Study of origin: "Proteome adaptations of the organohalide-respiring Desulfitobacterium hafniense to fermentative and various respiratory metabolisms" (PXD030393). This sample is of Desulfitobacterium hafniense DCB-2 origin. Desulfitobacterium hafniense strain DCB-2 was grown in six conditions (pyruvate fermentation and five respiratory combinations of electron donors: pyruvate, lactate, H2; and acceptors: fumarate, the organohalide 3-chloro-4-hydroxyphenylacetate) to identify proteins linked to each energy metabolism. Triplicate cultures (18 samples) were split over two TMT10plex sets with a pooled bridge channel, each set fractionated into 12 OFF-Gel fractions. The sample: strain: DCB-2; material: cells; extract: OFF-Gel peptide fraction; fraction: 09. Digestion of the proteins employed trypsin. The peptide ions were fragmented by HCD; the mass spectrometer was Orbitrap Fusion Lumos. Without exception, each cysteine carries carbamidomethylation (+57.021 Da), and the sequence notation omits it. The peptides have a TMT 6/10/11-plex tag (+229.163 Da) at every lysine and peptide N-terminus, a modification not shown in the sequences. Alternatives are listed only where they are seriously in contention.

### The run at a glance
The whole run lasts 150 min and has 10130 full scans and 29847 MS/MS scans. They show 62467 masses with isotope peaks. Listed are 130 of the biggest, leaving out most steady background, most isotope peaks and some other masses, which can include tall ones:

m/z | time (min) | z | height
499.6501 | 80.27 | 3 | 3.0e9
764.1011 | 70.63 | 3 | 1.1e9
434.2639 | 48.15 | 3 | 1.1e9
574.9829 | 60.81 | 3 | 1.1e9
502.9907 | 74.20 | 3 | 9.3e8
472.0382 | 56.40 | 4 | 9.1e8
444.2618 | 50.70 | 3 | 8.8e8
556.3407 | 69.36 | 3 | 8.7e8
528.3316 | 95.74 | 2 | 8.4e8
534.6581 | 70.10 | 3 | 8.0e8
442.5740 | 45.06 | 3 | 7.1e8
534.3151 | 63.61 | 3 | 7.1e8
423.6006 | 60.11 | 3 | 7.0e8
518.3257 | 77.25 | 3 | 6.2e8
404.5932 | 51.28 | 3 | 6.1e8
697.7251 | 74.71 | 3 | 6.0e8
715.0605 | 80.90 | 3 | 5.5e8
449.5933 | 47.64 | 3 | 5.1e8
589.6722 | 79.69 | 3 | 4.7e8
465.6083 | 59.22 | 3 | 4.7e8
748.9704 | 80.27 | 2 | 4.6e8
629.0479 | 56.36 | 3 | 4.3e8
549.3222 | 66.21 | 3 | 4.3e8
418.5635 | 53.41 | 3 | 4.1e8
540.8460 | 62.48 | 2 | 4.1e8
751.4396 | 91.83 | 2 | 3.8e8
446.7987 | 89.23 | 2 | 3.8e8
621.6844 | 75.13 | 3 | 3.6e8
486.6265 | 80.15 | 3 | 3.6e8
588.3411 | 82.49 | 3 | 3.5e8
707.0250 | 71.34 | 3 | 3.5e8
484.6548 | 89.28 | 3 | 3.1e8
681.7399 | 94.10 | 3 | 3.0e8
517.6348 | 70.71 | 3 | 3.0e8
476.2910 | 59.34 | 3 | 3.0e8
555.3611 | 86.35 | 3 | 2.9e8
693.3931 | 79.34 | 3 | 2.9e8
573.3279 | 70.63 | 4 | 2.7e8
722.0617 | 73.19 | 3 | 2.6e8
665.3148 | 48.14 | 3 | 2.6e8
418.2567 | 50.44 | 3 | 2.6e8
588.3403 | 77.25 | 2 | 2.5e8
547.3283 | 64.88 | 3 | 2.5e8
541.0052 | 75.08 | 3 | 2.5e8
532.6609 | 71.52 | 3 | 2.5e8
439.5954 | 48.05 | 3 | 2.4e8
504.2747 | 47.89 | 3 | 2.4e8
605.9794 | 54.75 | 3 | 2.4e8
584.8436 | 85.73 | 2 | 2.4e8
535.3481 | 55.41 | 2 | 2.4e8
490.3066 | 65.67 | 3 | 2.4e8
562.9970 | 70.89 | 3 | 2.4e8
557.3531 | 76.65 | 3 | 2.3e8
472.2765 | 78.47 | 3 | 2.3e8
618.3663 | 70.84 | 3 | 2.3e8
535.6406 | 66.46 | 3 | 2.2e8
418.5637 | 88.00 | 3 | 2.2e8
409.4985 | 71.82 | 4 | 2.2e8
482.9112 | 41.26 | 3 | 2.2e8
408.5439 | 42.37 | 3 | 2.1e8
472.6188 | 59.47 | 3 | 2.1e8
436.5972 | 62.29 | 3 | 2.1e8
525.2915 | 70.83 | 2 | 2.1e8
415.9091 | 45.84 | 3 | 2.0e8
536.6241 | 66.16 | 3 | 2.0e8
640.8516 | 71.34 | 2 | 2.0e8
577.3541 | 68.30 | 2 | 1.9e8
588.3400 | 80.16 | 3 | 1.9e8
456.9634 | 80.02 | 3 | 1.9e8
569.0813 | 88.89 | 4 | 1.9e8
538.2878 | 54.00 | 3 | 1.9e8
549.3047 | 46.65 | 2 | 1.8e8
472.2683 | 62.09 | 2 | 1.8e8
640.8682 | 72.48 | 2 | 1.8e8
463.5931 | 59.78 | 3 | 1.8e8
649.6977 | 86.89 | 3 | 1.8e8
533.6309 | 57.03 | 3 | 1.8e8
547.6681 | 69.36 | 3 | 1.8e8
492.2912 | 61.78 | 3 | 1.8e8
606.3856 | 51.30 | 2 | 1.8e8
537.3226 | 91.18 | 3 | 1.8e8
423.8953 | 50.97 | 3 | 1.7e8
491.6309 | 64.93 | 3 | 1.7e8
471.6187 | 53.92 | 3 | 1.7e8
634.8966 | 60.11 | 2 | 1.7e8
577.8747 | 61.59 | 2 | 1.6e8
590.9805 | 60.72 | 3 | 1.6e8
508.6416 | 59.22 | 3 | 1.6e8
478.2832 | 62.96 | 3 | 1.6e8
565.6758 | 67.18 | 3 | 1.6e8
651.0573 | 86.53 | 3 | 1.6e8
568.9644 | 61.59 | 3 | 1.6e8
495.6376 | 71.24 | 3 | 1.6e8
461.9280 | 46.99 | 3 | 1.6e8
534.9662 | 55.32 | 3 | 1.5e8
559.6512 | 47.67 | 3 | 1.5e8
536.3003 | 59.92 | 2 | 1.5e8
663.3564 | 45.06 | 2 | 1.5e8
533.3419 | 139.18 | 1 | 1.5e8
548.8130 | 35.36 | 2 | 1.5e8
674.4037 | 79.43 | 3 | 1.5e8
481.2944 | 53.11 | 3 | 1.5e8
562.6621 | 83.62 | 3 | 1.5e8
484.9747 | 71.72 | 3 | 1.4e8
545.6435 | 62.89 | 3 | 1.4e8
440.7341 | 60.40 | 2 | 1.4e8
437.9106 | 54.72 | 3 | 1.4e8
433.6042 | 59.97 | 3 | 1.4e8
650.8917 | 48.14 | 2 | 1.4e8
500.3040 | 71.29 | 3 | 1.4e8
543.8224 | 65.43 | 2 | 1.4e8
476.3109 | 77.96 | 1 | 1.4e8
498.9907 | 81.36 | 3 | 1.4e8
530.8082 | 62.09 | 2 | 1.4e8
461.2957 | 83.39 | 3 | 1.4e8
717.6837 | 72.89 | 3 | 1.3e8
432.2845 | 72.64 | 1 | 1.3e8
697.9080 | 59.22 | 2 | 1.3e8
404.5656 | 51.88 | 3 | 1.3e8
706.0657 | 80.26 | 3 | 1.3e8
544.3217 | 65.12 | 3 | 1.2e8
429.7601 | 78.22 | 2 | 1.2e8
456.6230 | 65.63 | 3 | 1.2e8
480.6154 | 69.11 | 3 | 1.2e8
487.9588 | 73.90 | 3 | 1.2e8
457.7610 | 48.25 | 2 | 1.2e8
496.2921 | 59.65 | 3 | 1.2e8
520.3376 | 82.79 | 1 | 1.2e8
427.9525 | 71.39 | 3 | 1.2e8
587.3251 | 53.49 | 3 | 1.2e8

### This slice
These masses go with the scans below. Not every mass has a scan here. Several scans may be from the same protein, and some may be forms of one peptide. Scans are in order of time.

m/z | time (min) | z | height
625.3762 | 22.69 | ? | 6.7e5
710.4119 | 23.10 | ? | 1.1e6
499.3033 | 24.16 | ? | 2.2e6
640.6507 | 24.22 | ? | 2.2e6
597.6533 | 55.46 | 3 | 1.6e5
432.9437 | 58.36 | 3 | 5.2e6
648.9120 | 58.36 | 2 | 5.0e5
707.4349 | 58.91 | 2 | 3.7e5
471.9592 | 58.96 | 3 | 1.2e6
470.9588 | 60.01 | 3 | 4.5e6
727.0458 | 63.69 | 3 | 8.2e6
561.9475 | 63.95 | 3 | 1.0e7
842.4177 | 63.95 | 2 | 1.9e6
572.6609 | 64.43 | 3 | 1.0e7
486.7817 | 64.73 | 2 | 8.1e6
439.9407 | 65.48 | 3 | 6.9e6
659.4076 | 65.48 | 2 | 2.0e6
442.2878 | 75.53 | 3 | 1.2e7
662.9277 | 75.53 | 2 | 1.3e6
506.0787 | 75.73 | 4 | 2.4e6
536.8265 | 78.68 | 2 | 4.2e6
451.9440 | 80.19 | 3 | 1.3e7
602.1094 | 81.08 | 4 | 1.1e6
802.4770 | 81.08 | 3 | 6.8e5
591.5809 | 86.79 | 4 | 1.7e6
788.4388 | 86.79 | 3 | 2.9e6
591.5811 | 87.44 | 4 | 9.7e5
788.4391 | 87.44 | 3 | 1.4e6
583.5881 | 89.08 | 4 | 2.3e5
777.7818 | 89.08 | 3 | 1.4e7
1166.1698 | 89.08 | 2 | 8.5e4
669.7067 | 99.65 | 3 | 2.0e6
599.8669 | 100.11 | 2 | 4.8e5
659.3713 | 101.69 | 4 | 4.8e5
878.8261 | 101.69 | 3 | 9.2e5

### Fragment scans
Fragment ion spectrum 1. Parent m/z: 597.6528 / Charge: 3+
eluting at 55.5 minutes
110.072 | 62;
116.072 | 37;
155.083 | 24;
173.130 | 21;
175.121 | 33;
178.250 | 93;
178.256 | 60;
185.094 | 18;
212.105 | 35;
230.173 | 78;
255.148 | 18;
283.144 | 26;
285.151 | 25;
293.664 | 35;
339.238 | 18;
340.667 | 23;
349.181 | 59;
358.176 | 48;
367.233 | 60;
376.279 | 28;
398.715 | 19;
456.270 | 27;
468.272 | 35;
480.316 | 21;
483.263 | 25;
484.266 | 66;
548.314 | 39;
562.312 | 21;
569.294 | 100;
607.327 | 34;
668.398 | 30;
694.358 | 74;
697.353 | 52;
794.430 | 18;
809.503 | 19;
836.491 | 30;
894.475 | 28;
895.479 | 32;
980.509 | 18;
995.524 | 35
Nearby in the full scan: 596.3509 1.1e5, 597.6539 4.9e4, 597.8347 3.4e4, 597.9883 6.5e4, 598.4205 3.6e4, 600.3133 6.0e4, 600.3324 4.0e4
Fragment assignments: Imm-H = 110.072; y1 = 175.121; int(SP) = 185.094; whole tag = 230.173; b3^2 = 285.151; a1 = 339.238; b4-NH3^2 = 340.667; b4^2 = 349.181; b1 = 367.233; b5^2 = 398.715; b3 = 569.294; y5 = 607.327; y6 = 694.358; b4 = 697.353; y8 = 894.475; y8 M+1 = 895.479; b7-H2O = 980.509; y9 = 995.524
Candidate peptides:
- HSDQVTTVSPTYAR	0.99

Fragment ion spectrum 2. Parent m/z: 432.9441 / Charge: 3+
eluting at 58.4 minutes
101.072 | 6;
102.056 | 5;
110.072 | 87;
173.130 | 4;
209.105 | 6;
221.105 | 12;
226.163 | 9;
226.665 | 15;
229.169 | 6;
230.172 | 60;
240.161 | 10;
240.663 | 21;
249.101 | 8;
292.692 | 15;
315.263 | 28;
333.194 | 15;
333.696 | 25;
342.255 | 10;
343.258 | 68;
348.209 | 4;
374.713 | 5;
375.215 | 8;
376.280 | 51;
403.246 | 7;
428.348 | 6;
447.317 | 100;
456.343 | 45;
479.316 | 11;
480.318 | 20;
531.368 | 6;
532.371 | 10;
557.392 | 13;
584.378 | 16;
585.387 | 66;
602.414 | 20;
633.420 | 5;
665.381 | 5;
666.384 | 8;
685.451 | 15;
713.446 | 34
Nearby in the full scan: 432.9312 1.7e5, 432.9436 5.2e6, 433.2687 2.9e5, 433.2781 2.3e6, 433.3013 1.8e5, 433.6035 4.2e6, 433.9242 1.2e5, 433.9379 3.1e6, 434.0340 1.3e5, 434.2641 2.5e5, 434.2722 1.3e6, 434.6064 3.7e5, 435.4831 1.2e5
Fragment assignments: Imm-Q = 101.072; Imm-E = 102.056; Imm-H = 110.072; int(HA) = 209.105; whole tag = 230.172; y3^2 = 292.692; a1 = 315.263; b1 = 343.258; y4-NH3^2 = 348.209; y1 = 376.280; a2 = 428.348; y2 = 447.317; b2 = 456.343; a3 = 557.392; y3 = 584.378; b3 = 585.387; a4 = 685.451; b4 = 713.446
Candidate peptides:
- IIEQHAK	0.99

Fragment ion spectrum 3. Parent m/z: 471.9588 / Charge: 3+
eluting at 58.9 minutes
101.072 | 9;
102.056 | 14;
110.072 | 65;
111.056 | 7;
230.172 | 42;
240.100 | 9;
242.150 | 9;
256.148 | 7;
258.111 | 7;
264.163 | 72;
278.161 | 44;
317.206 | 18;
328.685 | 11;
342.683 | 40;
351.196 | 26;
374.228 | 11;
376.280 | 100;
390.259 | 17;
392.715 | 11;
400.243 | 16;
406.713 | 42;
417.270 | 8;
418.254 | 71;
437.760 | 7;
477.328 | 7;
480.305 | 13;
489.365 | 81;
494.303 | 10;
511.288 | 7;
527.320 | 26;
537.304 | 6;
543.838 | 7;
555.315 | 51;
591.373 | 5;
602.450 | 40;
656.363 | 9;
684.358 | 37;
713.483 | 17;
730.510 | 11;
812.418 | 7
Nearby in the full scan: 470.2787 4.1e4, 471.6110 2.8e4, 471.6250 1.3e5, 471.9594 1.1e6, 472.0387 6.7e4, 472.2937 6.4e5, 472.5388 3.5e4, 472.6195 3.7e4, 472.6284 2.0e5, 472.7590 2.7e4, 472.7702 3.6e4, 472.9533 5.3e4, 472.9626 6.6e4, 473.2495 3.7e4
Fragment assignments: Imm-Q = 101.072; Imm-E = 102.056; Imm-H = 110.072; whole tag = 230.172; int(EQ-H2O) = 240.100; int(QL) = 242.150; int(EQ) = 258.111; b3^2 = 278.161; b1 = 317.206; b4^2 = 342.683; y1 = 376.280; a2 = 390.259; b2-H2O = 400.243; b5^2 = 406.713; b2 = 418.254; y2 = 489.365; b7-NH3^2 = 511.288; a3 = 527.320; b3-H2O = 537.304; b3 = 555.315; y3 = 602.450; a4 = 656.363; b4 = 684.358; y4-NH3 = 713.483; y4 = 730.510; b5 = 812.418
Candidate peptides:
- STHEQLIK	0.99

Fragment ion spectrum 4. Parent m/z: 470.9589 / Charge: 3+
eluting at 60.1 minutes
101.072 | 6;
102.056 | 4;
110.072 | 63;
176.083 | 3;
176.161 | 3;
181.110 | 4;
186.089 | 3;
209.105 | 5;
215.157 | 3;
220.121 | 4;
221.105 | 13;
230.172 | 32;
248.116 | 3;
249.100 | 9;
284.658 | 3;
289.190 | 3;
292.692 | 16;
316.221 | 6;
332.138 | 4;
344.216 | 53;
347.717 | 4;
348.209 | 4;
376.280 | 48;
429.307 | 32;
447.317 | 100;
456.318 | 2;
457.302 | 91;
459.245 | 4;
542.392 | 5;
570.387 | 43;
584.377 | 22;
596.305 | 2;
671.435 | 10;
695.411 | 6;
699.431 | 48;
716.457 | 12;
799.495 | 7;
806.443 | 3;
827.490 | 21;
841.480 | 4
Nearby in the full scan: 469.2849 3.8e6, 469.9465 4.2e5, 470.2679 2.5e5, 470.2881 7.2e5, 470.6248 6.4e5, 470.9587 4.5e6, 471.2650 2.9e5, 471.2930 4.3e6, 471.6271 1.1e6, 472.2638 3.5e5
Against scan 2, the neutral mass is about 114.04 Da heavier. Shared peaks include that scan's y1, y2, y3 and y3^2. Moved by the same mass: that scan's b1 to 457.302 (b2 here), b2 to 570.387 (b3 here), b3 to 699.431 (b4 here), b4 to 827.490 (b5 here).
Fragment assignments: Imm-Q = 101.072; Imm-E = 102.056; Imm-H = 110.072; int(HA-CO) = 181.110; int(HA) = 209.105; whole tag = 230.172; y3^2 = 292.692; a1 = 316.221; b1 = 344.216; y4-NH3^2 = 348.209; y1 = 376.280; a2 = 429.307; y2 = 447.317; b2 = 457.302; a3 = 542.392; b3 = 570.387; y3 = 584.377; a4 = 671.435; y4-NH3 = 695.411; b4 = 699.431; a5 = 799.495; b5 = 827.490; y5 = 841.480
Candidate peptides:
- NIIEQHAK	0.99

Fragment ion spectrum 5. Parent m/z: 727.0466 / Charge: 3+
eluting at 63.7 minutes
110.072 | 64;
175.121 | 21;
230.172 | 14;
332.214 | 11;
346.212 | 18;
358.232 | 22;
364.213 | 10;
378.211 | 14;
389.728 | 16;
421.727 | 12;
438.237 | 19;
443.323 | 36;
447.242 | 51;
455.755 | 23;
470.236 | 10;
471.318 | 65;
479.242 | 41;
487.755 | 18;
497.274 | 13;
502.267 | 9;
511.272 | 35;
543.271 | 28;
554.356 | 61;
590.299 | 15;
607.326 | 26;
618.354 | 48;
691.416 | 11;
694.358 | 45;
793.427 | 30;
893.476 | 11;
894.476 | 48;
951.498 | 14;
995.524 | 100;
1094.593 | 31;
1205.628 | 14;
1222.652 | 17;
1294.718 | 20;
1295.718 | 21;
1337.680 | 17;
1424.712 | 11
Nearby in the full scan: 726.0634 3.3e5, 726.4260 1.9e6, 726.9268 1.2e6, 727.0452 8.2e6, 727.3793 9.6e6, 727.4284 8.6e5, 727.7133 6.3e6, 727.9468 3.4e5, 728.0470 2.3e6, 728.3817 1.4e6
Against scan 1, the neutral mass is about 388.18 Da heavier. The peaks in common include that scan's y1, y5, y6, y8 and y9. Moved by the same mass, divided by the ion's charge: scan 1's b3^2 to 479.242 (b7^2 here), b4^2 to 543.271 (b8^2 here).
Fragment assignments: Imm-H = 110.072; y1 = 175.121; whole tag = 230.172; b2 = 358.232; b5^2 = 378.211; b6^2 = 421.727; a3 = 443.323; b7-H2O^2 = 470.236; b3 = 471.318; b7^2 = 479.242; b8^2 = 543.271; b4-CH4SO = 554.356; y5-NH3 = 590.299; y5 = 607.326; b4 = 618.354; b5-CH4SO = 691.416; y6 = 694.358; y7 = 793.427; b7-CH4SO = 893.476; y8 = 894.476; y9 = 995.524; y10 = 1094.593; y11-NH3 = 1205.628; y11 = 1222.652; y12 = 1337.680; y13 = 1424.712
Candidate peptides:
- AGIM[+15.9949]HSDQVTTVSPTYAR	0.99

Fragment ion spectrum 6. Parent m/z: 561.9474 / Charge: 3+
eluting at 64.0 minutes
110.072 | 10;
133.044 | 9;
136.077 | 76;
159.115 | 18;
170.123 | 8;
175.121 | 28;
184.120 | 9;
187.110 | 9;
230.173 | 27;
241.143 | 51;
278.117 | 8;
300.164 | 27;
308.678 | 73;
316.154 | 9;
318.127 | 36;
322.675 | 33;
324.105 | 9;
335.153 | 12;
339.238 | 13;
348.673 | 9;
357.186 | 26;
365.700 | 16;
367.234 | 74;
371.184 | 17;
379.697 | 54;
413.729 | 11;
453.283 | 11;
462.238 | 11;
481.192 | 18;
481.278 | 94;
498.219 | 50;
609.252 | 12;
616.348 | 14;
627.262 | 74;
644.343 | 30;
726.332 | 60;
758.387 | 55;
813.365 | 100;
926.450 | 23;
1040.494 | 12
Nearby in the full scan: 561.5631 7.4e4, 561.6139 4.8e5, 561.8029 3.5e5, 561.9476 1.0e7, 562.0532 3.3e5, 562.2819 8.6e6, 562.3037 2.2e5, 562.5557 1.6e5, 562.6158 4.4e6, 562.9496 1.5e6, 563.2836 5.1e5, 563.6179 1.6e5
Fragment assignments: Imm-H = 110.072; Imm-C(cam) = 133.044; Imm-Y = 136.077; int(SV-CO) = 159.115; y1 = 175.121; b1^2 = 184.120; int(SV) = 187.110; whole tag = 230.173; b2^2 = 241.143; int(NY) = 278.117; int(SVE) = 316.154; y2-NH3 = 318.127; b3^2 = 322.675; int(YC) = 324.105; y2 = 335.153; a1 = 339.238; b1 = 367.234; b4-NH3^2 = 371.184; b4^2 = 379.697; a2 = 453.283; y3-NH3 = 481.192; b2 = 481.278; y3 = 498.219; y4-H2O = 609.252; a3 = 616.348; y4 = 627.262; b3 = 644.343; y5 = 726.332; b4 = 758.387; y6 = 813.365; y7 = 926.450; y8 = 1040.494
Candidate peptides:
- HNYNLSVEYCR	0.99

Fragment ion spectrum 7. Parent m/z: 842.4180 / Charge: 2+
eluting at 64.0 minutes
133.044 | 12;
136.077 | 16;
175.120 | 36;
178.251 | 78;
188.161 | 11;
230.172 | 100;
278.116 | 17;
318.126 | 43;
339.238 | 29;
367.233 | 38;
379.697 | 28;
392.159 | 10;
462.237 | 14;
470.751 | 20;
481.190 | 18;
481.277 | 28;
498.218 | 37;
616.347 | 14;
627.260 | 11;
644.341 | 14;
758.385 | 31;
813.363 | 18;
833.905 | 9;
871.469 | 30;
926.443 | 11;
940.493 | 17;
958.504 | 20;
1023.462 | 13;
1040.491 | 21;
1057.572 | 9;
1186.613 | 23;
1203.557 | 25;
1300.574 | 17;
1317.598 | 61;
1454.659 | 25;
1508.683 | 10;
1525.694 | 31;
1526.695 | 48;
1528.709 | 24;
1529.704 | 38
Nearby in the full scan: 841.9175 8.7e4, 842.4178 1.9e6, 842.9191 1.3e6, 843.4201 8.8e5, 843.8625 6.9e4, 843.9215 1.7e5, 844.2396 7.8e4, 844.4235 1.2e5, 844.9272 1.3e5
The same neutral mass as scan 6, in a different charge state and at about the same time. The peaks in common include that scan's b3, b4, y1, y3, y4, y6, y7 and y8.
Fragment assignments: Imm-C(cam) = 133.044; Imm-Y = 136.077; y1 = 175.120; whole tag = 230.172; int(NY) = 278.116; y2-NH3 = 318.126; a1 = 339.238; b1 = 367.233; int(NYN) = 392.159; b6-H2O^2 = 470.751; y3-NH3 = 481.190; b2 = 481.277; y3 = 498.218; a3 = 616.347; y4 = 627.260; b3 = 644.341; b4 = 758.385; y6 = 813.363; prec-NH3^2 = 833.905; b5 = 871.469; y7 = 926.443; b6-H2O = 940.493; b6 = 958.504; y8-NH3 = 1023.462; y8 = 1040.491; b7 = 1057.572; b8 = 1186.613; y9 = 1203.557; y10-NH3 = 1300.574; y10 = 1317.598
Candidate peptides:
- HNYNLSVEYCR	0.99

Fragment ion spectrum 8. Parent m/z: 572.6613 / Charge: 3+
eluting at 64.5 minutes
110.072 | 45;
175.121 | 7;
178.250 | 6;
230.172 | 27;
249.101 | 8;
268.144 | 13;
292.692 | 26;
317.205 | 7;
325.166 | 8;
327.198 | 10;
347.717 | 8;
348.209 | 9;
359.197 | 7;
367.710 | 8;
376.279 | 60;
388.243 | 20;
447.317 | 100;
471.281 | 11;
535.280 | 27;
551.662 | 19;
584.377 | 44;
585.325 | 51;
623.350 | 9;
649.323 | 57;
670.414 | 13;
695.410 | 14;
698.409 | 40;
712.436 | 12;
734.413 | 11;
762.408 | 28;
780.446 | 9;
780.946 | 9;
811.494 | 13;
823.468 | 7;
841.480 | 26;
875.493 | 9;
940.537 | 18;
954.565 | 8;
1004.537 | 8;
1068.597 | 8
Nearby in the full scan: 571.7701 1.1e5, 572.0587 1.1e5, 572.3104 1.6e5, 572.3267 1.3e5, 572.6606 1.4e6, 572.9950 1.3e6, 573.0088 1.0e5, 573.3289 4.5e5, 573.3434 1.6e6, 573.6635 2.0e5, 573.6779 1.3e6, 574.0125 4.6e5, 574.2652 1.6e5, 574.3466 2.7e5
Relative to scan 4, this peptide measures about 305.11 Da heavier. Shared peaks include that scan's y1, y2, y3, y3^2 and y5. Moved by the same mass: that scan's b1 to 649.323 (b4 here), b2 to 762.408 (b5 here), b3 to 875.493 (b6 here), b4 to 1004.537 (b7 here).
Fragment assignments: Imm-H = 110.072; whole tag = 230.172; y3^2 = 292.692; b1 = 317.205; y4-NH3^2 = 348.209; y1 = 376.279; b2 = 388.243; y2 = 447.317; b3-CH4SO = 471.281; b3 = 535.280; y3 = 584.377; b4-CH4SO = 585.325; b4 = 649.323; y4-NH3 = 695.410; b5-CH4SO = 698.409; y4 = 712.436; a5 = 734.413; b5 = 762.408; b6-CH4SO = 811.494; y5-H2O = 823.468; y5 = 841.480; b6 = 875.493; b7-CH4SO = 940.537; y6 = 954.565; b7 = 1004.537; b8-CH4SO = 1068.597
Candidate peptides:
- SAM[+15.9949]NIIEQHAK	0.99

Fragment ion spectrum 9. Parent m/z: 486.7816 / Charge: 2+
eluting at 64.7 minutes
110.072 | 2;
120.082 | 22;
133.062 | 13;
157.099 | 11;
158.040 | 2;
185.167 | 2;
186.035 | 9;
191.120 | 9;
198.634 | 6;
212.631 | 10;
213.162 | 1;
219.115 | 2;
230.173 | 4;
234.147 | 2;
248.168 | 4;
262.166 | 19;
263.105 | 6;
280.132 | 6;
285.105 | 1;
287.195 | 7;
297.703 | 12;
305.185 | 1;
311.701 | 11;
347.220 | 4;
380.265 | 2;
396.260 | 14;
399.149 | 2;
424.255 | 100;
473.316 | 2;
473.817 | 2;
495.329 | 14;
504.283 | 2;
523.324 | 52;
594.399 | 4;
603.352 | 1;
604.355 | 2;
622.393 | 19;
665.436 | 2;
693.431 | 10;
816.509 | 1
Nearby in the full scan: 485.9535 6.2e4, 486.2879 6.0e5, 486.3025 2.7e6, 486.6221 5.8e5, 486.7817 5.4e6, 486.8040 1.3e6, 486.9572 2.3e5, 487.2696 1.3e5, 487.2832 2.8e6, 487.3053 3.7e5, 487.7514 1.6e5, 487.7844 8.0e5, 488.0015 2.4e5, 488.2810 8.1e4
Fragment assignments: Imm-H = 110.072; Imm-F = 120.082; y1 = 133.062; int(AF-CO) = 191.120; int(AF) = 219.115; whole tag = 230.173; y2-NH3 = 263.105; y2 = 280.132; b1 = 287.195; b4^2 = 311.701; b5^2 = 347.220; a2 = 396.260; b2 = 424.255; a3 = 495.329; b3 = 523.324; a4 = 594.399; b4 = 622.393; a5 = 665.436; b5 = 693.431
Candidate peptides:
- GHVVAFN	0.99

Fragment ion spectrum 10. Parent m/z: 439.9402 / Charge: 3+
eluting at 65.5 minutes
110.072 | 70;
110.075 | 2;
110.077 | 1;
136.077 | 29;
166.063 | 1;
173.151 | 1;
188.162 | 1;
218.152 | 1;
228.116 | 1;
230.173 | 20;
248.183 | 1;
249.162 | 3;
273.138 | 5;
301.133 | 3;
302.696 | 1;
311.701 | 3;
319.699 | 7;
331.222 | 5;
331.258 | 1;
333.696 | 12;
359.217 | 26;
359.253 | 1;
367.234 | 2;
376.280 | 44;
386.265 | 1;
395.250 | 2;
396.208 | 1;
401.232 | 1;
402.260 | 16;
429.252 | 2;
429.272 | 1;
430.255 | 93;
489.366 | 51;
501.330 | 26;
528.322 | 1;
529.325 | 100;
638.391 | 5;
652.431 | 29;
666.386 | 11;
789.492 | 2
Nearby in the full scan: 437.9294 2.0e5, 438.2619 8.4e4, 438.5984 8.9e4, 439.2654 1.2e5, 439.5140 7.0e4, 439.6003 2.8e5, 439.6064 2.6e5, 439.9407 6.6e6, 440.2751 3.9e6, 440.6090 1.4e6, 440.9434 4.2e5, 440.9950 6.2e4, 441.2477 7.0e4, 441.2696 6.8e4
Fragment assignments: Imm-H = 110.072; Imm-Y = 136.077; whole tag = 230.173; int(HY-CO) = 273.138; int(HY) = 301.133; a1 = 331.222; b4^2 = 333.696; b1 = 359.217; y1-NH3 = 359.253; y1 = 376.280; y4^2 = 395.250; a2 = 402.260; b2 = 430.255; y2 = 489.366; a3 = 501.330; b3 = 529.325; a4 = 638.391; y3 = 652.431; b4 = 666.386; y4 = 789.492
Candidate peptides:
- EAVHYLK	0.99

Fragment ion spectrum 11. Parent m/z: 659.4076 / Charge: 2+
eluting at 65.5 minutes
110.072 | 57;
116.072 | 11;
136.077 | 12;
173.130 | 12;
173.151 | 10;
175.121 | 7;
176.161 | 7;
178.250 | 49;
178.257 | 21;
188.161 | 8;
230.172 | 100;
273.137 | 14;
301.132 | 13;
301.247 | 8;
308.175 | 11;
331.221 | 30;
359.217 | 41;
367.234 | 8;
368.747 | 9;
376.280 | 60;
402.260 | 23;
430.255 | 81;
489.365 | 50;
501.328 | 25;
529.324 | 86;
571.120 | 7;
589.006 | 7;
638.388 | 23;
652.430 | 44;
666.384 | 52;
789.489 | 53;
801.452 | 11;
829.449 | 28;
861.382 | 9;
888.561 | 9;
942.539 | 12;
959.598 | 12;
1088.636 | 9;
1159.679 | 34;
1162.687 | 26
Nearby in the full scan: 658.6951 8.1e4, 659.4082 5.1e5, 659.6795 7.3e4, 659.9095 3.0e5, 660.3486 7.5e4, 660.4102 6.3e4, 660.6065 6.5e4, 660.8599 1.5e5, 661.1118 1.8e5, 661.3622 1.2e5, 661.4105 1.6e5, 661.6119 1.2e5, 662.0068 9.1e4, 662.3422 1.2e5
Same neutral mass as scan 10, at another charge and at about the same time. Shared peaks include that scan's b1, b2, b3, b4, y1, y2, y3 and y4.
Fragment assignments: Imm-H = 110.072; Imm-Y = 136.077; whole tag = 230.172; int(HY-CO) = 273.137; int(HY) = 301.132; int(AVH) = 308.175; a1 = 331.221; b1 = 359.217; y1 = 376.280; a2 = 402.260; b2 = 430.255; y2 = 489.365; a3 = 501.328; b3 = 529.324; a4 = 638.388; y3 = 652.430; b4 = 666.384; y4 = 789.489; a5 = 801.452; b5 = 829.449; y5 = 888.561; b6 = 942.539; y6 = 959.598
Candidate peptides:
- EAVHYLK	0.99

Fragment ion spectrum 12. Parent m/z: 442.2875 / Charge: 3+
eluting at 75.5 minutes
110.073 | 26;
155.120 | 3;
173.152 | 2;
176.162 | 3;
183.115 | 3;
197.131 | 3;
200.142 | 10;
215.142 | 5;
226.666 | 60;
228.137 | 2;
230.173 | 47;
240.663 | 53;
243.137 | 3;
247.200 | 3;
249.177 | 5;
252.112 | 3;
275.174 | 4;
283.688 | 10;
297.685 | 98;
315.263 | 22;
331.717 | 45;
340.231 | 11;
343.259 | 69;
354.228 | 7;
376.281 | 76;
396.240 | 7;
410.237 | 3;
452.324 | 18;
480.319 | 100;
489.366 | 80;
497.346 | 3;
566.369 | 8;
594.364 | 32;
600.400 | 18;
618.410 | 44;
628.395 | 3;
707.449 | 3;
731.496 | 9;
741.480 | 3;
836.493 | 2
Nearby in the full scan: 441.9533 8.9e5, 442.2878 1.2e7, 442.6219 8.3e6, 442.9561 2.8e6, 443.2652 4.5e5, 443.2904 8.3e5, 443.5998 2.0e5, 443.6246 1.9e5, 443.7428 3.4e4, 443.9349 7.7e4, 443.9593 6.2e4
Fragment assignments: Imm-H = 110.073; int(NL-CO) = 200.142; int(LE-CO) = 215.142; int(NL) = 228.137; whole tag = 230.173; b2^2 = 240.663; int(LE) = 243.137; int(HN) = 252.112; b3^2 = 297.685; a1 = 315.263; b1 = 343.259; b4^2 = 354.228; y1 = 376.281; b5-NH3^2 = 410.237; a2 = 452.324; b2 = 480.319; y2 = 489.366; a3 = 566.369; b3 = 594.364; y3-H2O = 600.400; y3 = 618.410; b4 = 707.449; y4 = 731.496; b5 = 836.493
Candidate peptides:
- LHNLELK	0.99

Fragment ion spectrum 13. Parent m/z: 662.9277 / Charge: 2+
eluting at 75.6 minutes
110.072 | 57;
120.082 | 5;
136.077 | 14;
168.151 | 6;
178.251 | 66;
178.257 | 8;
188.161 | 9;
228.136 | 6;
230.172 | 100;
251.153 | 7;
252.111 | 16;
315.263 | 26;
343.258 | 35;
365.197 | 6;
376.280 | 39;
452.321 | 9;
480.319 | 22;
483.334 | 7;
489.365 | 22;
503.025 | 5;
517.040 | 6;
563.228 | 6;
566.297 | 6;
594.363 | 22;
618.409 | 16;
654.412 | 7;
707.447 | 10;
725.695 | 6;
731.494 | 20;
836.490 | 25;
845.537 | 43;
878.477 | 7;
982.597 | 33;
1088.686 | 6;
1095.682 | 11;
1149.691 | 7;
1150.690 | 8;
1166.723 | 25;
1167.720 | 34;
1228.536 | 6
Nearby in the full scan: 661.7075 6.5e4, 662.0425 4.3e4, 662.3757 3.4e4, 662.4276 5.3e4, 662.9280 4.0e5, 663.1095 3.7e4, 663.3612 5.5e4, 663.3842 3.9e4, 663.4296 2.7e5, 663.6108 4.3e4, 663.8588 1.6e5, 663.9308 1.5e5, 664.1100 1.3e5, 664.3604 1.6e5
The same neutral mass as scan 12, in a different charge state and at about the same time. Recurring here: that scan's b2, b3, b4, b5, y1, y2, y3 and y4.
Fragment assignments: Imm-H = 110.072; int(NL) = 228.136; whole tag = 230.172; int(HN) = 252.111; a1 = 315.263; b1 = 343.258; int(HNL) = 365.197; y1 = 376.280; a2 = 452.321; b2 = 480.319; y2 = 489.365; b3 = 594.363; y3 = 618.409; prec-NH3^2 = 654.412; b4 = 707.447; y4 = 731.494; b5 = 836.490; y5 = 845.537; y6 = 982.597
Candidate peptides:
- LHNLELK	0.99

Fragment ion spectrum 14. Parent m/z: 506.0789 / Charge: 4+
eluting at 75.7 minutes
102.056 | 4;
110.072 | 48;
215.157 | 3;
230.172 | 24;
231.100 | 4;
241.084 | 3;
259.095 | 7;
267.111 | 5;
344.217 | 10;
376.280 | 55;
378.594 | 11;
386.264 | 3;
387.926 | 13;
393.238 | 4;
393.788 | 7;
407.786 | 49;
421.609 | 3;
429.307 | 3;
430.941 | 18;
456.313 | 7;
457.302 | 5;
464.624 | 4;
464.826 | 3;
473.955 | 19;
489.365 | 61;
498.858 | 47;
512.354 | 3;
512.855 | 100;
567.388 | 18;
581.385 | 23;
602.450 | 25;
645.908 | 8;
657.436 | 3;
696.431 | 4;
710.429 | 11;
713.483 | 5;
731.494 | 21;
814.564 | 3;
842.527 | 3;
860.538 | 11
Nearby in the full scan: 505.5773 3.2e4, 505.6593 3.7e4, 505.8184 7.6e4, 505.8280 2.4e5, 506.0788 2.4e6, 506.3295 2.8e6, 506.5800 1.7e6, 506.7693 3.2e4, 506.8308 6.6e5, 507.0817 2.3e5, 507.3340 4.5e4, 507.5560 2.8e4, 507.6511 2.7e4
Fragment assignments: Imm-E = 102.056; Imm-H = 110.072; whole tag = 230.172; int(EE-CO) = 231.100; int(EE-H2O) = 241.084; int(EE) = 259.095; int(HE) = 267.111; b1 = 344.217; y1 = 376.280; b6^3 = 387.926; b3^2 = 407.786; a2 = 429.307; b7^3 = 430.941; b4^2 = 456.313; b2 = 457.302; b8^3 = 473.955; y2 = 489.365; b5^2 = 512.855; b6^2 = 581.385; y3 = 602.450; b7^2 = 645.908; b8^2 = 710.429; y4-H2O = 713.483; y4 = 731.494; b3 = 814.564; y5-H2O = 842.527; y5 = 860.538
Candidate peptides:
- NIKPLHEEIIK	0.99

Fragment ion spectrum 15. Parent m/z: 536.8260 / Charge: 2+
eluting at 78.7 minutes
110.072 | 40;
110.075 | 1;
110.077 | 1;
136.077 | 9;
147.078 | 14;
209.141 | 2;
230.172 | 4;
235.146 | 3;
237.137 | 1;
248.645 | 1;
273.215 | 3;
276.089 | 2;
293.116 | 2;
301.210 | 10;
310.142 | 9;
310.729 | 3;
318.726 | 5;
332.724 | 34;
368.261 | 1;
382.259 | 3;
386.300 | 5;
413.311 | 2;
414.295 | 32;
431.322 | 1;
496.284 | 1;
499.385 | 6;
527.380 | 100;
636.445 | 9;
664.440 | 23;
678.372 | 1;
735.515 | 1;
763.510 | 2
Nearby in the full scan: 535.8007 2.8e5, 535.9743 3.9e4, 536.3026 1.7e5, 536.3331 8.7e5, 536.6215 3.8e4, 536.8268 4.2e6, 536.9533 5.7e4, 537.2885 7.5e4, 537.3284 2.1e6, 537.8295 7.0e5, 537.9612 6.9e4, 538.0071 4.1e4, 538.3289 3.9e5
Fragment assignments: Imm-H = 110.072; Imm-Y = 136.077; y1 = 147.078; int(HV-CO) = 209.141; whole tag = 230.172; int(HV) = 237.137; a1 = 273.215; y2-NH3 = 293.116; b1 = 301.210; y2 = 310.142; b4^2 = 332.724; b5^2 = 382.259; a2 = 386.300; b2 = 414.295; a3 = 499.385; b3 = 527.380; a4 = 636.445; b4 = 664.440; a5 = 735.515; b5 = 763.510
Candidate peptides:
- AILHVYQ	0.99

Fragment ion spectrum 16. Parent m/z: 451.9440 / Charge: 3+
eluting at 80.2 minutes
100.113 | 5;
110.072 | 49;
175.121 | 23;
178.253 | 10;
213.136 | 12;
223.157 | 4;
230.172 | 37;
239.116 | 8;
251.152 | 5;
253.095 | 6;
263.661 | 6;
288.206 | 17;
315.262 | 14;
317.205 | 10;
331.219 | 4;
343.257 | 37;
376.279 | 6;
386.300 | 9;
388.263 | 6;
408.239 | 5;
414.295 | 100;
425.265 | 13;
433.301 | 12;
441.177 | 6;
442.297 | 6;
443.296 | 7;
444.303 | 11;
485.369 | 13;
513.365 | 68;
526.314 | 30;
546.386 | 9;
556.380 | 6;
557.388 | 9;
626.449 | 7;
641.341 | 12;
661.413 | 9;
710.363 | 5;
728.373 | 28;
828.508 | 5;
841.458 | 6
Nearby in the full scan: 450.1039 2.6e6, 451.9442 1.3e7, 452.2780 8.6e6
Fragment assignments: Imm-H = 110.072; y1 = 175.121; y3^2 = 213.136; int(HL-CO) = 223.157; whole tag = 230.172; int(TH) = 239.116; int(HL) = 251.152; y4^2 = 263.661; y2 = 288.206; a1 = 315.262; b1 = 343.257; a2 = 386.300; y3-NH3 = 408.239; b2 = 414.295; y3 = 425.265; int(SDTH) = 441.177; a3 = 485.369; b3 = 513.365; y4 = 526.314; b4 = 626.449; y5 = 641.341; y6-H2O = 710.363; y6 = 728.373; b6 = 828.508; y7 = 841.458
Candidate peptides:
- IAVLSDTHLR	0.99

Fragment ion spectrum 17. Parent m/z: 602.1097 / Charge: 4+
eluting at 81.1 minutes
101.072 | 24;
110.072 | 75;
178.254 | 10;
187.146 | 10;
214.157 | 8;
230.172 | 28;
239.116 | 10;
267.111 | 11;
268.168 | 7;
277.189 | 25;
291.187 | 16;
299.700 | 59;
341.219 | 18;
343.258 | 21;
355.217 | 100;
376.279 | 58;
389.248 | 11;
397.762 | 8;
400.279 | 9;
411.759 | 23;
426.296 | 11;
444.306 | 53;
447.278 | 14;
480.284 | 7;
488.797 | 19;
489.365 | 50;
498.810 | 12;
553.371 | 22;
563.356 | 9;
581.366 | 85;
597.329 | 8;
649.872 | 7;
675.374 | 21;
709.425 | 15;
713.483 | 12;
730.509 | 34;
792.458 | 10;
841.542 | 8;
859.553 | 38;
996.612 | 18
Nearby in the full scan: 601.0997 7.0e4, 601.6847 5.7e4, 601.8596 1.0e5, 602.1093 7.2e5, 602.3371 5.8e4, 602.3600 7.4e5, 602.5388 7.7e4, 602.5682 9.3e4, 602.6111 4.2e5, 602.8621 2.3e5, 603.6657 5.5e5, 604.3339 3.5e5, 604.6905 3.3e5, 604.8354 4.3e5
Compared with scan 3, the neutral mass is about 991.56 Da heavier. Shared peaks include scan 3's y1, y2 and y4.
Fragment assignments: Imm-Q = 101.072; Imm-H = 110.072; whole tag = 230.172; int(TH) = 239.116; int(HE) = 267.111; b3^2 = 291.187; b1 = 343.258; b4^2 = 355.217; y1 = 376.279; b5^2 = 411.759; b2-H2O = 426.296; b2 = 444.306; b6^2 = 447.278; b7-H2O^2 = 488.797; y2 = 489.365; y6^2 = 498.810; a3 = 553.371; b3-H2O = 563.356; b3 = 581.366; y9^2 = 649.872; b4 = 709.425; y4-NH3 = 713.483; y4 = 730.509; y12^2 = 792.458; y5-H2O = 841.542; y5 = 859.553; y6 = 996.612
Candidate peptides:
- LTHQLATLNSTHEQLIK	0.99

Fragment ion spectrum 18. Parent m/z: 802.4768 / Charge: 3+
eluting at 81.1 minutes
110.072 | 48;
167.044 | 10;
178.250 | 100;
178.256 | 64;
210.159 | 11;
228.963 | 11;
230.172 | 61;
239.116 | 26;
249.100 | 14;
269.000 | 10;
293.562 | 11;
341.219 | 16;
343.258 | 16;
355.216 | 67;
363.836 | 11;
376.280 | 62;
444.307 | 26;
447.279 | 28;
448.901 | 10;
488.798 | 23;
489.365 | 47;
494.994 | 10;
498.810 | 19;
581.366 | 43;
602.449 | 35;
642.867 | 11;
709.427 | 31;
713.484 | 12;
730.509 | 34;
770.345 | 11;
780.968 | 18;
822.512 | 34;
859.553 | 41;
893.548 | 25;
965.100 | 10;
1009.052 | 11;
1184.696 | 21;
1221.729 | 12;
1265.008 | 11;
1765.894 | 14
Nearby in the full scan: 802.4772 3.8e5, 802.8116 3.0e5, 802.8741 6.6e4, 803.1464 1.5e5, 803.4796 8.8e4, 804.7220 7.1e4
The same neutral mass as scan 17, in a different charge state and at about the same time. The peaks in common include that scan's b4, b4^2, b6^2, y1, y2, y4, y5 and y6^2.
Fragment assignments: Imm-H = 110.072; whole tag = 230.172; int(TH) = 239.116; b1 = 343.258; b4^2 = 355.216; y1 = 376.280; b2 = 444.307; b6^2 = 447.279; b7-H2O^2 = 488.798; y2 = 489.365; y6^2 = 498.810; b3 = 581.366; y3 = 602.449; b4 = 709.427; y4-NH3 = 713.484; y4 = 730.509; b5 = 822.512; y5 = 859.553; b6 = 893.548; y8 = 1184.696; b9 = 1221.729
Candidate peptides:
- LTHQLATLNSTHEQLIK	0.99

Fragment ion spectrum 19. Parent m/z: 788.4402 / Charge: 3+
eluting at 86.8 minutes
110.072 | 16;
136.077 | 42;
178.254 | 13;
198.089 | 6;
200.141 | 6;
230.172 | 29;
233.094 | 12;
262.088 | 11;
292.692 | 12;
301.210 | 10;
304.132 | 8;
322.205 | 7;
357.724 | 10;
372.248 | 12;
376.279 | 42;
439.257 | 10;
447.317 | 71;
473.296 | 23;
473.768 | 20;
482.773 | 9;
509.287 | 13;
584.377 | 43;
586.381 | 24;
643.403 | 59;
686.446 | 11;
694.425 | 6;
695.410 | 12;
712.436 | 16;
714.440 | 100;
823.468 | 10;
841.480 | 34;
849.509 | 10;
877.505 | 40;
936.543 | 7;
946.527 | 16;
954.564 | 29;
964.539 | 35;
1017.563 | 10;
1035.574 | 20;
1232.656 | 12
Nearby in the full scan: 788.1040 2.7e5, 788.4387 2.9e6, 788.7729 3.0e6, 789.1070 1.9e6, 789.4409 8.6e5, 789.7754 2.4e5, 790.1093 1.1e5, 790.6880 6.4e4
Compared with scan 8, this peptide measures about 647.34 Da heavier. Shared peaks include that scan's y1, y2, y3, y3^2, y4, y5 and y6. Shifted by that mass: scan 8's b1 to 964.539 (b8 here), b2 to 1035.574 (b9 here).
Fragment assignments: Imm-H = 110.072; Imm-Y = 136.077; whole tag = 230.172; int(M[+15.9949]N) = 262.088; y3^2 = 292.692; b1 = 301.210; b2 = 372.248; y1 = 376.279; y2 = 447.317; b3 = 473.296; y3 = 584.377; b4 = 586.381; b5 = 643.403; a6 = 686.446; y4-H2O = 694.425; y4-NH3 = 695.410; y4 = 712.436; b6 = 714.440; y5-H2O = 823.468; y5 = 841.480; a7 = 849.509; b7 = 877.505; a8 = 936.543; b8-H2O = 946.527; y6 = 954.564; b8 = 964.539; b9-H2O = 1017.563; b9 = 1035.574; b11-CH4SO = 1232.656
Candidate peptides:
- AATLGAYSAM[+15.9949]NIIEQHAK	0.99

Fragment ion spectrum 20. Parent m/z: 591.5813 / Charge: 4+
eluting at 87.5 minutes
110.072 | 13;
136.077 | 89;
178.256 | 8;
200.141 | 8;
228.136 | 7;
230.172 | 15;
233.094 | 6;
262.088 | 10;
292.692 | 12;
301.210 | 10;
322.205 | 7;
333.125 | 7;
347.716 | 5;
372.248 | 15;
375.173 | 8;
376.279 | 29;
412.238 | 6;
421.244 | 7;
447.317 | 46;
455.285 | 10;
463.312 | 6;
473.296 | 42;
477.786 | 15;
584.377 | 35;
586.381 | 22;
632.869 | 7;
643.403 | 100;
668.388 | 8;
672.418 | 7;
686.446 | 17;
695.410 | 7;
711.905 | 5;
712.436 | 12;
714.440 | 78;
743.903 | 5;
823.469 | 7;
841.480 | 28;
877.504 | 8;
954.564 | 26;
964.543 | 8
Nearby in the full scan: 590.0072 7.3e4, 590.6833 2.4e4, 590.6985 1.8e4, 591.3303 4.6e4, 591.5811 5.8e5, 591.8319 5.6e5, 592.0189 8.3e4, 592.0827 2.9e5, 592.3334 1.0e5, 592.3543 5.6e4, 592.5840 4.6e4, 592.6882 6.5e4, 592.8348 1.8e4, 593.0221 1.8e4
Same neutral mass as scan 19, in a different charge state. Recurring here: that scan's b8, y1, y2, y3, y3^2, y4, y5 and y6.
Fragment assignments: Imm-H = 110.072; Imm-Y = 136.077; int(NI-CO) = 200.141; int(NI) = 228.136; whole tag = 230.172; int(M[+15.9949]N) = 262.088; y3^2 = 292.692; b1 = 301.210; int(AM[+15.9949]N) = 333.125; b2 = 372.248; int(M[+15.9949]NI) = 375.173; y1 = 376.279; y5-H2O^2 = 412.238; y5^2 = 421.244; y2 = 447.317; b3-H2O = 455.285; b3 = 473.296; y6^2 = 477.786; y3 = 584.377; b4 = 586.381; b5 = 643.403; a6 = 686.446; y4-NH3 = 695.410; y11-CH4SO^2 = 711.905; y4 = 712.436; b6 = 714.440; y11^2 = 743.903; y5-H2O = 823.469; y5 = 841.480; b7 = 877.504; y6 = 954.564; b8 = 964.543
Candidate peptides:
- AATLGAYSAM[+15.9949]NIIEQHAK	0.99

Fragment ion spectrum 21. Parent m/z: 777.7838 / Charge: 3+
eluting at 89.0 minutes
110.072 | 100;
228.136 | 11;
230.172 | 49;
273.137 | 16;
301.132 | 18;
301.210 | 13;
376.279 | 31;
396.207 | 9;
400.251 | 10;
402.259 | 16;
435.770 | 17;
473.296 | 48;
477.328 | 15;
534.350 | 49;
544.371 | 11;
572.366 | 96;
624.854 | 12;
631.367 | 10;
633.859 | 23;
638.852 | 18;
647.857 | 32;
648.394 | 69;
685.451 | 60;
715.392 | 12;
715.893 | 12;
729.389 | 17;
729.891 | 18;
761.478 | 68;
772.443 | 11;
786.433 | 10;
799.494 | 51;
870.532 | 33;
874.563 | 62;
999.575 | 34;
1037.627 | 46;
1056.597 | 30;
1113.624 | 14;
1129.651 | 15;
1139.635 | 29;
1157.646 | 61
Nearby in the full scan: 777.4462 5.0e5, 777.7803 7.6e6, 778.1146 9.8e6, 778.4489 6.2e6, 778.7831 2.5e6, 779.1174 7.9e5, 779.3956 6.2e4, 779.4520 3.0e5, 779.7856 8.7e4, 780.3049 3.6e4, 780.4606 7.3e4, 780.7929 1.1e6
Fragment assignments: Imm-H = 110.072; int(LN) = 228.136; whole tag = 230.172; int(HY-CO) = 273.137; int(HY) = 301.132; b1 = 301.210; y1 = 376.279; b2 = 402.259; b3 = 473.296; y2 = 477.328; y3 = 534.350; a4 = 544.371; b4 = 572.366; y4-NH3 = 631.367; b11-H2O^2 = 638.852; b11^2 = 647.857; y4 = 648.394; b5 = 685.451; b12^2 = 729.389; b12^2 M+1 = 729.891; y5 = 761.478; b6 = 799.494; b7 = 870.532; y6 = 874.563; b8 = 999.575; y7 = 1037.627; b9 = 1056.597; a10 = 1129.651; b10-H2O = 1139.635; b10 = 1157.646
Candidate peptides:
- ATAVLNAEGTHYLLNGTK	0.99

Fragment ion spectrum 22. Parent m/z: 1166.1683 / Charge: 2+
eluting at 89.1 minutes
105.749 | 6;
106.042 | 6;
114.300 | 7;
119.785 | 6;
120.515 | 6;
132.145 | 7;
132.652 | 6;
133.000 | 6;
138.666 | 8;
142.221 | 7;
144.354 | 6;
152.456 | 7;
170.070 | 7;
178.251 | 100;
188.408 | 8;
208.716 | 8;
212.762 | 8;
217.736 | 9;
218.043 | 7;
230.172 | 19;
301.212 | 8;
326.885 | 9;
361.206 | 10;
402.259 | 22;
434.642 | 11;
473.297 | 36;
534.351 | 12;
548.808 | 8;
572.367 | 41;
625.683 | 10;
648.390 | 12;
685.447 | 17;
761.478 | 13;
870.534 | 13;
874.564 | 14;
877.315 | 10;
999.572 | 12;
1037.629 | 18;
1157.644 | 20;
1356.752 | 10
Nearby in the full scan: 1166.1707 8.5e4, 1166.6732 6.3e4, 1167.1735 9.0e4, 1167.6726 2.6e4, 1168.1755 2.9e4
Same neutral mass as scan 21, at another charge and at about the same time. Recurring here: that scan's b7, b8, b10, y3, y4, y5, y6 and y7.
Fragment assignments: whole tag = 230.172; b1 = 301.212; b2 = 402.259; b3 = 473.297; y3 = 534.351; b4 = 572.367; y4 = 648.390; b5 = 685.447; y5 = 761.478; b7 = 870.534; y6 = 874.564; b8 = 999.572; y7 = 1037.629; b10 = 1157.644
Candidate peptides:
- ATAVLNAEGTHYLLNGTK	0.99

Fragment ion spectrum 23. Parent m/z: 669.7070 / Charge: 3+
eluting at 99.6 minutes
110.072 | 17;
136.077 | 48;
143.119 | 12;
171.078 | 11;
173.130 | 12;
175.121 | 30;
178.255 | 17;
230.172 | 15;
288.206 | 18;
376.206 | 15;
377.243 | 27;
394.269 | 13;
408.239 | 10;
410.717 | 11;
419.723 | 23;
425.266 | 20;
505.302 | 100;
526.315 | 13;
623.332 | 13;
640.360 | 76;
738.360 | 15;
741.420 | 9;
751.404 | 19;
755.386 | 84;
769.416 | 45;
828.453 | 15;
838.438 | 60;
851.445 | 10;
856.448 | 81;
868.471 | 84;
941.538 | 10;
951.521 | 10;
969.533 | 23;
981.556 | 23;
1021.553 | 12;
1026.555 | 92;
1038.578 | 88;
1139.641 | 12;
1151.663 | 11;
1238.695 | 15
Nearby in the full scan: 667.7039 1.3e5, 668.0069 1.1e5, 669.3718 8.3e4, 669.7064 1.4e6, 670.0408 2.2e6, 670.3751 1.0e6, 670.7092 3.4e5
Fragment assignments: Imm-H = 110.072; Imm-Y = 136.077; y1 = 175.121; whole tag = 230.172; y2 = 288.206; b1 = 377.243; y3-NH3 = 408.239; y3 = 425.266; b2 = 505.302; y4 = 526.315; y5-NH3 = 623.332; y5 = 640.360; y6-NH3 = 738.360; a4 = 741.420; b4-H2O = 751.404; y6 = 755.386; b4 = 769.416; a5 = 828.453; b5-H2O = 838.438; y7-NH3 = 851.445; b5 = 856.448; y7 = 868.471; a6 = 941.538; b6-H2O = 951.521; b6 = 969.533; y8 = 981.556; y9-NH3 = 1021.553; b7 = 1026.555; y9 = 1038.578; b8 = 1139.641; y10 = 1151.663; y11 = 1238.695
Candidate peptides:
- FQYTSLGLLDNTHLR	0.99

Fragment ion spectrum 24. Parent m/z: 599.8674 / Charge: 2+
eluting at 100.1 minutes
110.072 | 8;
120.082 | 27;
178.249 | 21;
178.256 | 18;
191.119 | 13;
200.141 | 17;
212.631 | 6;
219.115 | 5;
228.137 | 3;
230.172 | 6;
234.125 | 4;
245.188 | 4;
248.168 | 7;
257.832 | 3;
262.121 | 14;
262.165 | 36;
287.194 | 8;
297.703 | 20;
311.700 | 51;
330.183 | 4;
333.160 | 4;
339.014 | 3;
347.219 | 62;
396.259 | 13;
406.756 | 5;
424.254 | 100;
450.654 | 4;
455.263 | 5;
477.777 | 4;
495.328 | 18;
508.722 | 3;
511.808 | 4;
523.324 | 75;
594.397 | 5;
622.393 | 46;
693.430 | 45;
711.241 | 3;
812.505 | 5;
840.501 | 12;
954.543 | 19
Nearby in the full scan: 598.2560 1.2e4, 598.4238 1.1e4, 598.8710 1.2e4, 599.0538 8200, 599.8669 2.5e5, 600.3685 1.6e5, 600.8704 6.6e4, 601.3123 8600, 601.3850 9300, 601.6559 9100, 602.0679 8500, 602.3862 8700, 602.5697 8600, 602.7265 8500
Against scan 9, the neutral mass is about 226.17 Da heavier. Shared peaks include scan 9's b1, b2, b3, b4, b4^2, b5 and b5^2.
Fragment assignments: Imm-H = 110.072; Imm-F = 120.082; int(AF-CO) = 191.119; int(NI-CO) = 200.141; int(AF) = 219.115; int(NI) = 228.137; whole tag = 230.172; int(FN-CO) = 234.125; y2 = 245.188; int(FN) = 262.121; b1 = 287.194; b4^2 = 311.700; int(AFN) = 333.160; b5^2 = 347.219; a2 = 396.259; b2 = 424.254; b7^2 = 477.777; a3 = 495.328; b3 = 523.324; a4 = 594.397; b4 = 622.393; b5 = 693.430; a6 = 812.505; b6 = 840.501; b7 = 954.543
Candidate peptides:
- GHVVAFNIL	0.99

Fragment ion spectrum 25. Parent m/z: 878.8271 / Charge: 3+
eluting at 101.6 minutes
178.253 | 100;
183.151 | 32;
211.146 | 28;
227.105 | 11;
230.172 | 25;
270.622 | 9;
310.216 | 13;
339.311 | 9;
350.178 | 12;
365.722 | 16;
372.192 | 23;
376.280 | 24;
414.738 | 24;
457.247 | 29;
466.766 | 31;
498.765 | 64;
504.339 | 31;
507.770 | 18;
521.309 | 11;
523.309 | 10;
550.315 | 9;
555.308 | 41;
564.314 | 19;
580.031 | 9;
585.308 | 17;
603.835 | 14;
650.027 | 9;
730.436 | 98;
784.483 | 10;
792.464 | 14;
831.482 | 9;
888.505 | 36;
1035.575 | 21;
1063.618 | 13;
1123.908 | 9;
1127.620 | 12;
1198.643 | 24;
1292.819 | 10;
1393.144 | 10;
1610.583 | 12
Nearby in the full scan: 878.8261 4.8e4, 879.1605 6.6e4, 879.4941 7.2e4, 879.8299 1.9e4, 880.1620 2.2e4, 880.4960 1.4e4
Fragment assignments: int(LP-CO) = 183.151; int(LP) = 211.146; int(PE) = 227.105; whole tag = 230.172; int(PIV) = 310.216; y4^2 = 365.722; b5^2 = 372.192; y1 = 376.280; b7^2 = 457.247; b8-H2O^2 = 498.765; y2 = 504.339; b8^2 = 507.770; b3-CH4SO = 521.309; b9-H2O^2 = 555.308; b9^2 = 564.314; b3 = 585.308; b10-H2O^2 = 603.835; y4 = 730.436; b6-CH4SO = 792.464; y5 = 831.482; y6 = 888.505; y7 = 1035.575; b9-CH4SO = 1063.618; b9 = 1127.620; y8 = 1198.643
Candidate peptides:
- M[+15.9949]AHTGIGTLPIVYFGTPEQK	0.95

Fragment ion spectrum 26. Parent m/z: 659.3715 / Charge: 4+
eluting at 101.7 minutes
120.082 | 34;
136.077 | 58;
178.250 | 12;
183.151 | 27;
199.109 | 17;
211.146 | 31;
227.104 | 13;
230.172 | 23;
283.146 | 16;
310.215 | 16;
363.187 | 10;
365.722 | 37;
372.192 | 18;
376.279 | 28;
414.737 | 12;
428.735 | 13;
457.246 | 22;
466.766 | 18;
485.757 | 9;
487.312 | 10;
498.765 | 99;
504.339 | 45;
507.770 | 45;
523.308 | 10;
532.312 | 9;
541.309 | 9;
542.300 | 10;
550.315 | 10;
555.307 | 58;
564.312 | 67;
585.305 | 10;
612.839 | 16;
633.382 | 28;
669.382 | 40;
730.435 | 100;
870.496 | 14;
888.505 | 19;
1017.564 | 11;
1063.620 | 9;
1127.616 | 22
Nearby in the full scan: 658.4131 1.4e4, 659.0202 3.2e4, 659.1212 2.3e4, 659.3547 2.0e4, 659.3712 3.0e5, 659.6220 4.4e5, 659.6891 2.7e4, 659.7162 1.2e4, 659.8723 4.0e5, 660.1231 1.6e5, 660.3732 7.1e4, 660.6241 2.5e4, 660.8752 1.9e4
The same neutral mass as scan 25, in a different charge state and at about the same time. The peaks in common include that scan's b8^2, b9, b9^2, y1, y2, y4, y4^2 and y6.
Fragment assignments: Imm-F = 120.082; Imm-Y = 136.077; int(LP-CO) = 183.151; int(TP) = 199.109; int(LP) = 211.146; int(PE) = 227.104; whole tag = 230.172; int(PIV) = 310.215; b5-H2O^2 = 363.187; y4^2 = 365.722; b5^2 = 372.192; y1 = 376.279; b6^2 = 428.735; b7^2 = 457.246; y2-NH3 = 487.312; b8-H2O^2 = 498.765; y2 = 504.339; b8^2 = 507.770; b9-H2O^2 = 555.307; b9^2 = 564.312; b3 = 585.305; b10^2 = 612.839; y3 = 633.382; b11^2 = 669.382; y4 = 730.435; y6-H2O = 870.496; y6 = 888.505; y7-H2O = 1017.564; b9-CH4SO = 1063.620; b9 = 1127.616
Candidate peptides:
- M[+15.9949]AHTGIGTLPIVYFGTPEQK	0.90
- MAH[+15.9949]TGIGTLPIVYFGTPEQK	0.05
The peaks do not settle the modification site.

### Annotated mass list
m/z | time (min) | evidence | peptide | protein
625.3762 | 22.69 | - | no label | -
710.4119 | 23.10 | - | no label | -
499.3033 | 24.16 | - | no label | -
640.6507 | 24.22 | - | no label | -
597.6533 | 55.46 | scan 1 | HSDQVTTVSPTYAR | glgA
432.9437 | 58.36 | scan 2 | IIEQHAK | Acyl-CoA dehydrogenase domain protein (B8FWN3)
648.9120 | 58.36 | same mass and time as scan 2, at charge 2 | IIEQHAK | Acyl-CoA dehydrogenase domain protein (B8FWN3)
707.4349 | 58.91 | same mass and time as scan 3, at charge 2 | STHEQLIK | a variant or close relative of smc
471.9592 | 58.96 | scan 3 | STHEQLIK | a variant or close relative of smc
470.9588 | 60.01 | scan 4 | NIIEQHAK | Acyl-CoA dehydrogenase domain protein (B8FWN3)
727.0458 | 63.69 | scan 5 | AGIM[+15.9949]HSDQVTTVSPTYAR | glgA
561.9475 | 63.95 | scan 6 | HNYNLSVEYCR | Methyltransferase type 12 (B8FVR5)
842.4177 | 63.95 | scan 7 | HNYNLSVEYCR | Methyltransferase type 12 (B8FVR5)
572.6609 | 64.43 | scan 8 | SAM[+15.9949]NIIEQHAK | Acyl-CoA dehydrogenase domain protein (B8FWN3)
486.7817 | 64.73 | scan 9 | GHVVAFN | Acyl-CoA dehydrogenase domain protein (B8FWN3)
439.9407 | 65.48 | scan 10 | EAVHYLK | smc
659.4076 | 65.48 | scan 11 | EAVHYLK | smc
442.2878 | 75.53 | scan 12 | LHNLELK | smc
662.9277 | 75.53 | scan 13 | LHNLELK | smc
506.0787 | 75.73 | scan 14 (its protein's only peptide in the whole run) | NIKPLHEEIIK | YCII-related (B8FPX8) (rests on one peptide)
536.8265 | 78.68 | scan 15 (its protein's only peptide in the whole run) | AILHVYQ | Transcriptional regulator, MerR family (B8FXC9) (rests on one peptide)
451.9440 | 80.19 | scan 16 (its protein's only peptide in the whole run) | IAVLSDTHLR | Phosphoesterase (B8FZZ8) (rests on one peptide)
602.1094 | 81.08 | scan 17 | LTHQLATLNSTHEQLIK | a variant or close relative of smc
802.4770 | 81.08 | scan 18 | LTHQLATLNSTHEQLIK | a variant or close relative of smc
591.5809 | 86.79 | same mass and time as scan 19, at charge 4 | AATLGAYSAM[+15.9949]NIIEQHAK | Acyl-CoA dehydrogenase domain protein (B8FWN3)
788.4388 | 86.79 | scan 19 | AATLGAYSAM[+15.9949]NIIEQHAK | Acyl-CoA dehydrogenase domain protein (B8FWN3)
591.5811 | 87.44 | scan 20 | AATLGAYSAM[+15.9949]NIIEQHAK | Acyl-CoA dehydrogenase domain protein (B8FWN3)
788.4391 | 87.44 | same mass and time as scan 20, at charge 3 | AATLGAYSAM[+15.9949]NIIEQHAK | Acyl-CoA dehydrogenase domain protein (B8FWN3)
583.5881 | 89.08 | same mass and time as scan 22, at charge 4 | ATAVLNAEGTHYLLNGTK | Acyl-CoA dehydrogenase domain protein (B8FWN3)
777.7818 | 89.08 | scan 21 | ATAVLNAEGTHYLLNGTK | Acyl-CoA dehydrogenase domain protein (B8FWN3)
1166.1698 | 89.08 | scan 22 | ATAVLNAEGTHYLLNGTK | Acyl-CoA dehydrogenase domain protein (B8FWN3)
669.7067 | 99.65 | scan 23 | FQYTSLGLLDNTHLR | Methyltransferase type 12 (B8FVR5)
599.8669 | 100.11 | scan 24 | GHVVAFNIL | Acyl-CoA dehydrogenase domain protein (B8FWN3)
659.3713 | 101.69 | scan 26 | M[+15.9949]AHTGIGTLPIVYFGTPEQK (site uncertain) | Acyl-CoA dehydrogenase domain protein (B8FWN3)
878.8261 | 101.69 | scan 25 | M[+15.9949]AHTGIGTLPIVYFGTPEQK | Acyl-CoA dehydrogenase domain protein (B8FWN3)

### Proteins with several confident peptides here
- Scans 1 and 5: 2 peptides of Glycogen synthase (glgA, B8G1G3). These scans cover residues 204-221 of its 467 residues.
- Scans 2, 4, 8, 9, 19, 20, 21, 22, 24, 25 and 26: 8 peptides of Acyl-CoA dehydrogenase domain protein (Dhaf_4530, B8FWN3). These scans cover residues 111-130, 162-179, 251-259 and 524-541 of its 591 residues.
- Scans 3, 10, 11, 12, 13, 17 and 18: 4 peptides of Chromosome partition protein Smc (smc, Q24U48) or of its close relatives.
- Scans 6, 7 and 23: 2 peptides of Methyltransferase type 12 (Dhaf_4464, B8FVR5). These scans cover residues 151-165 and 499-509 of its 543 residues.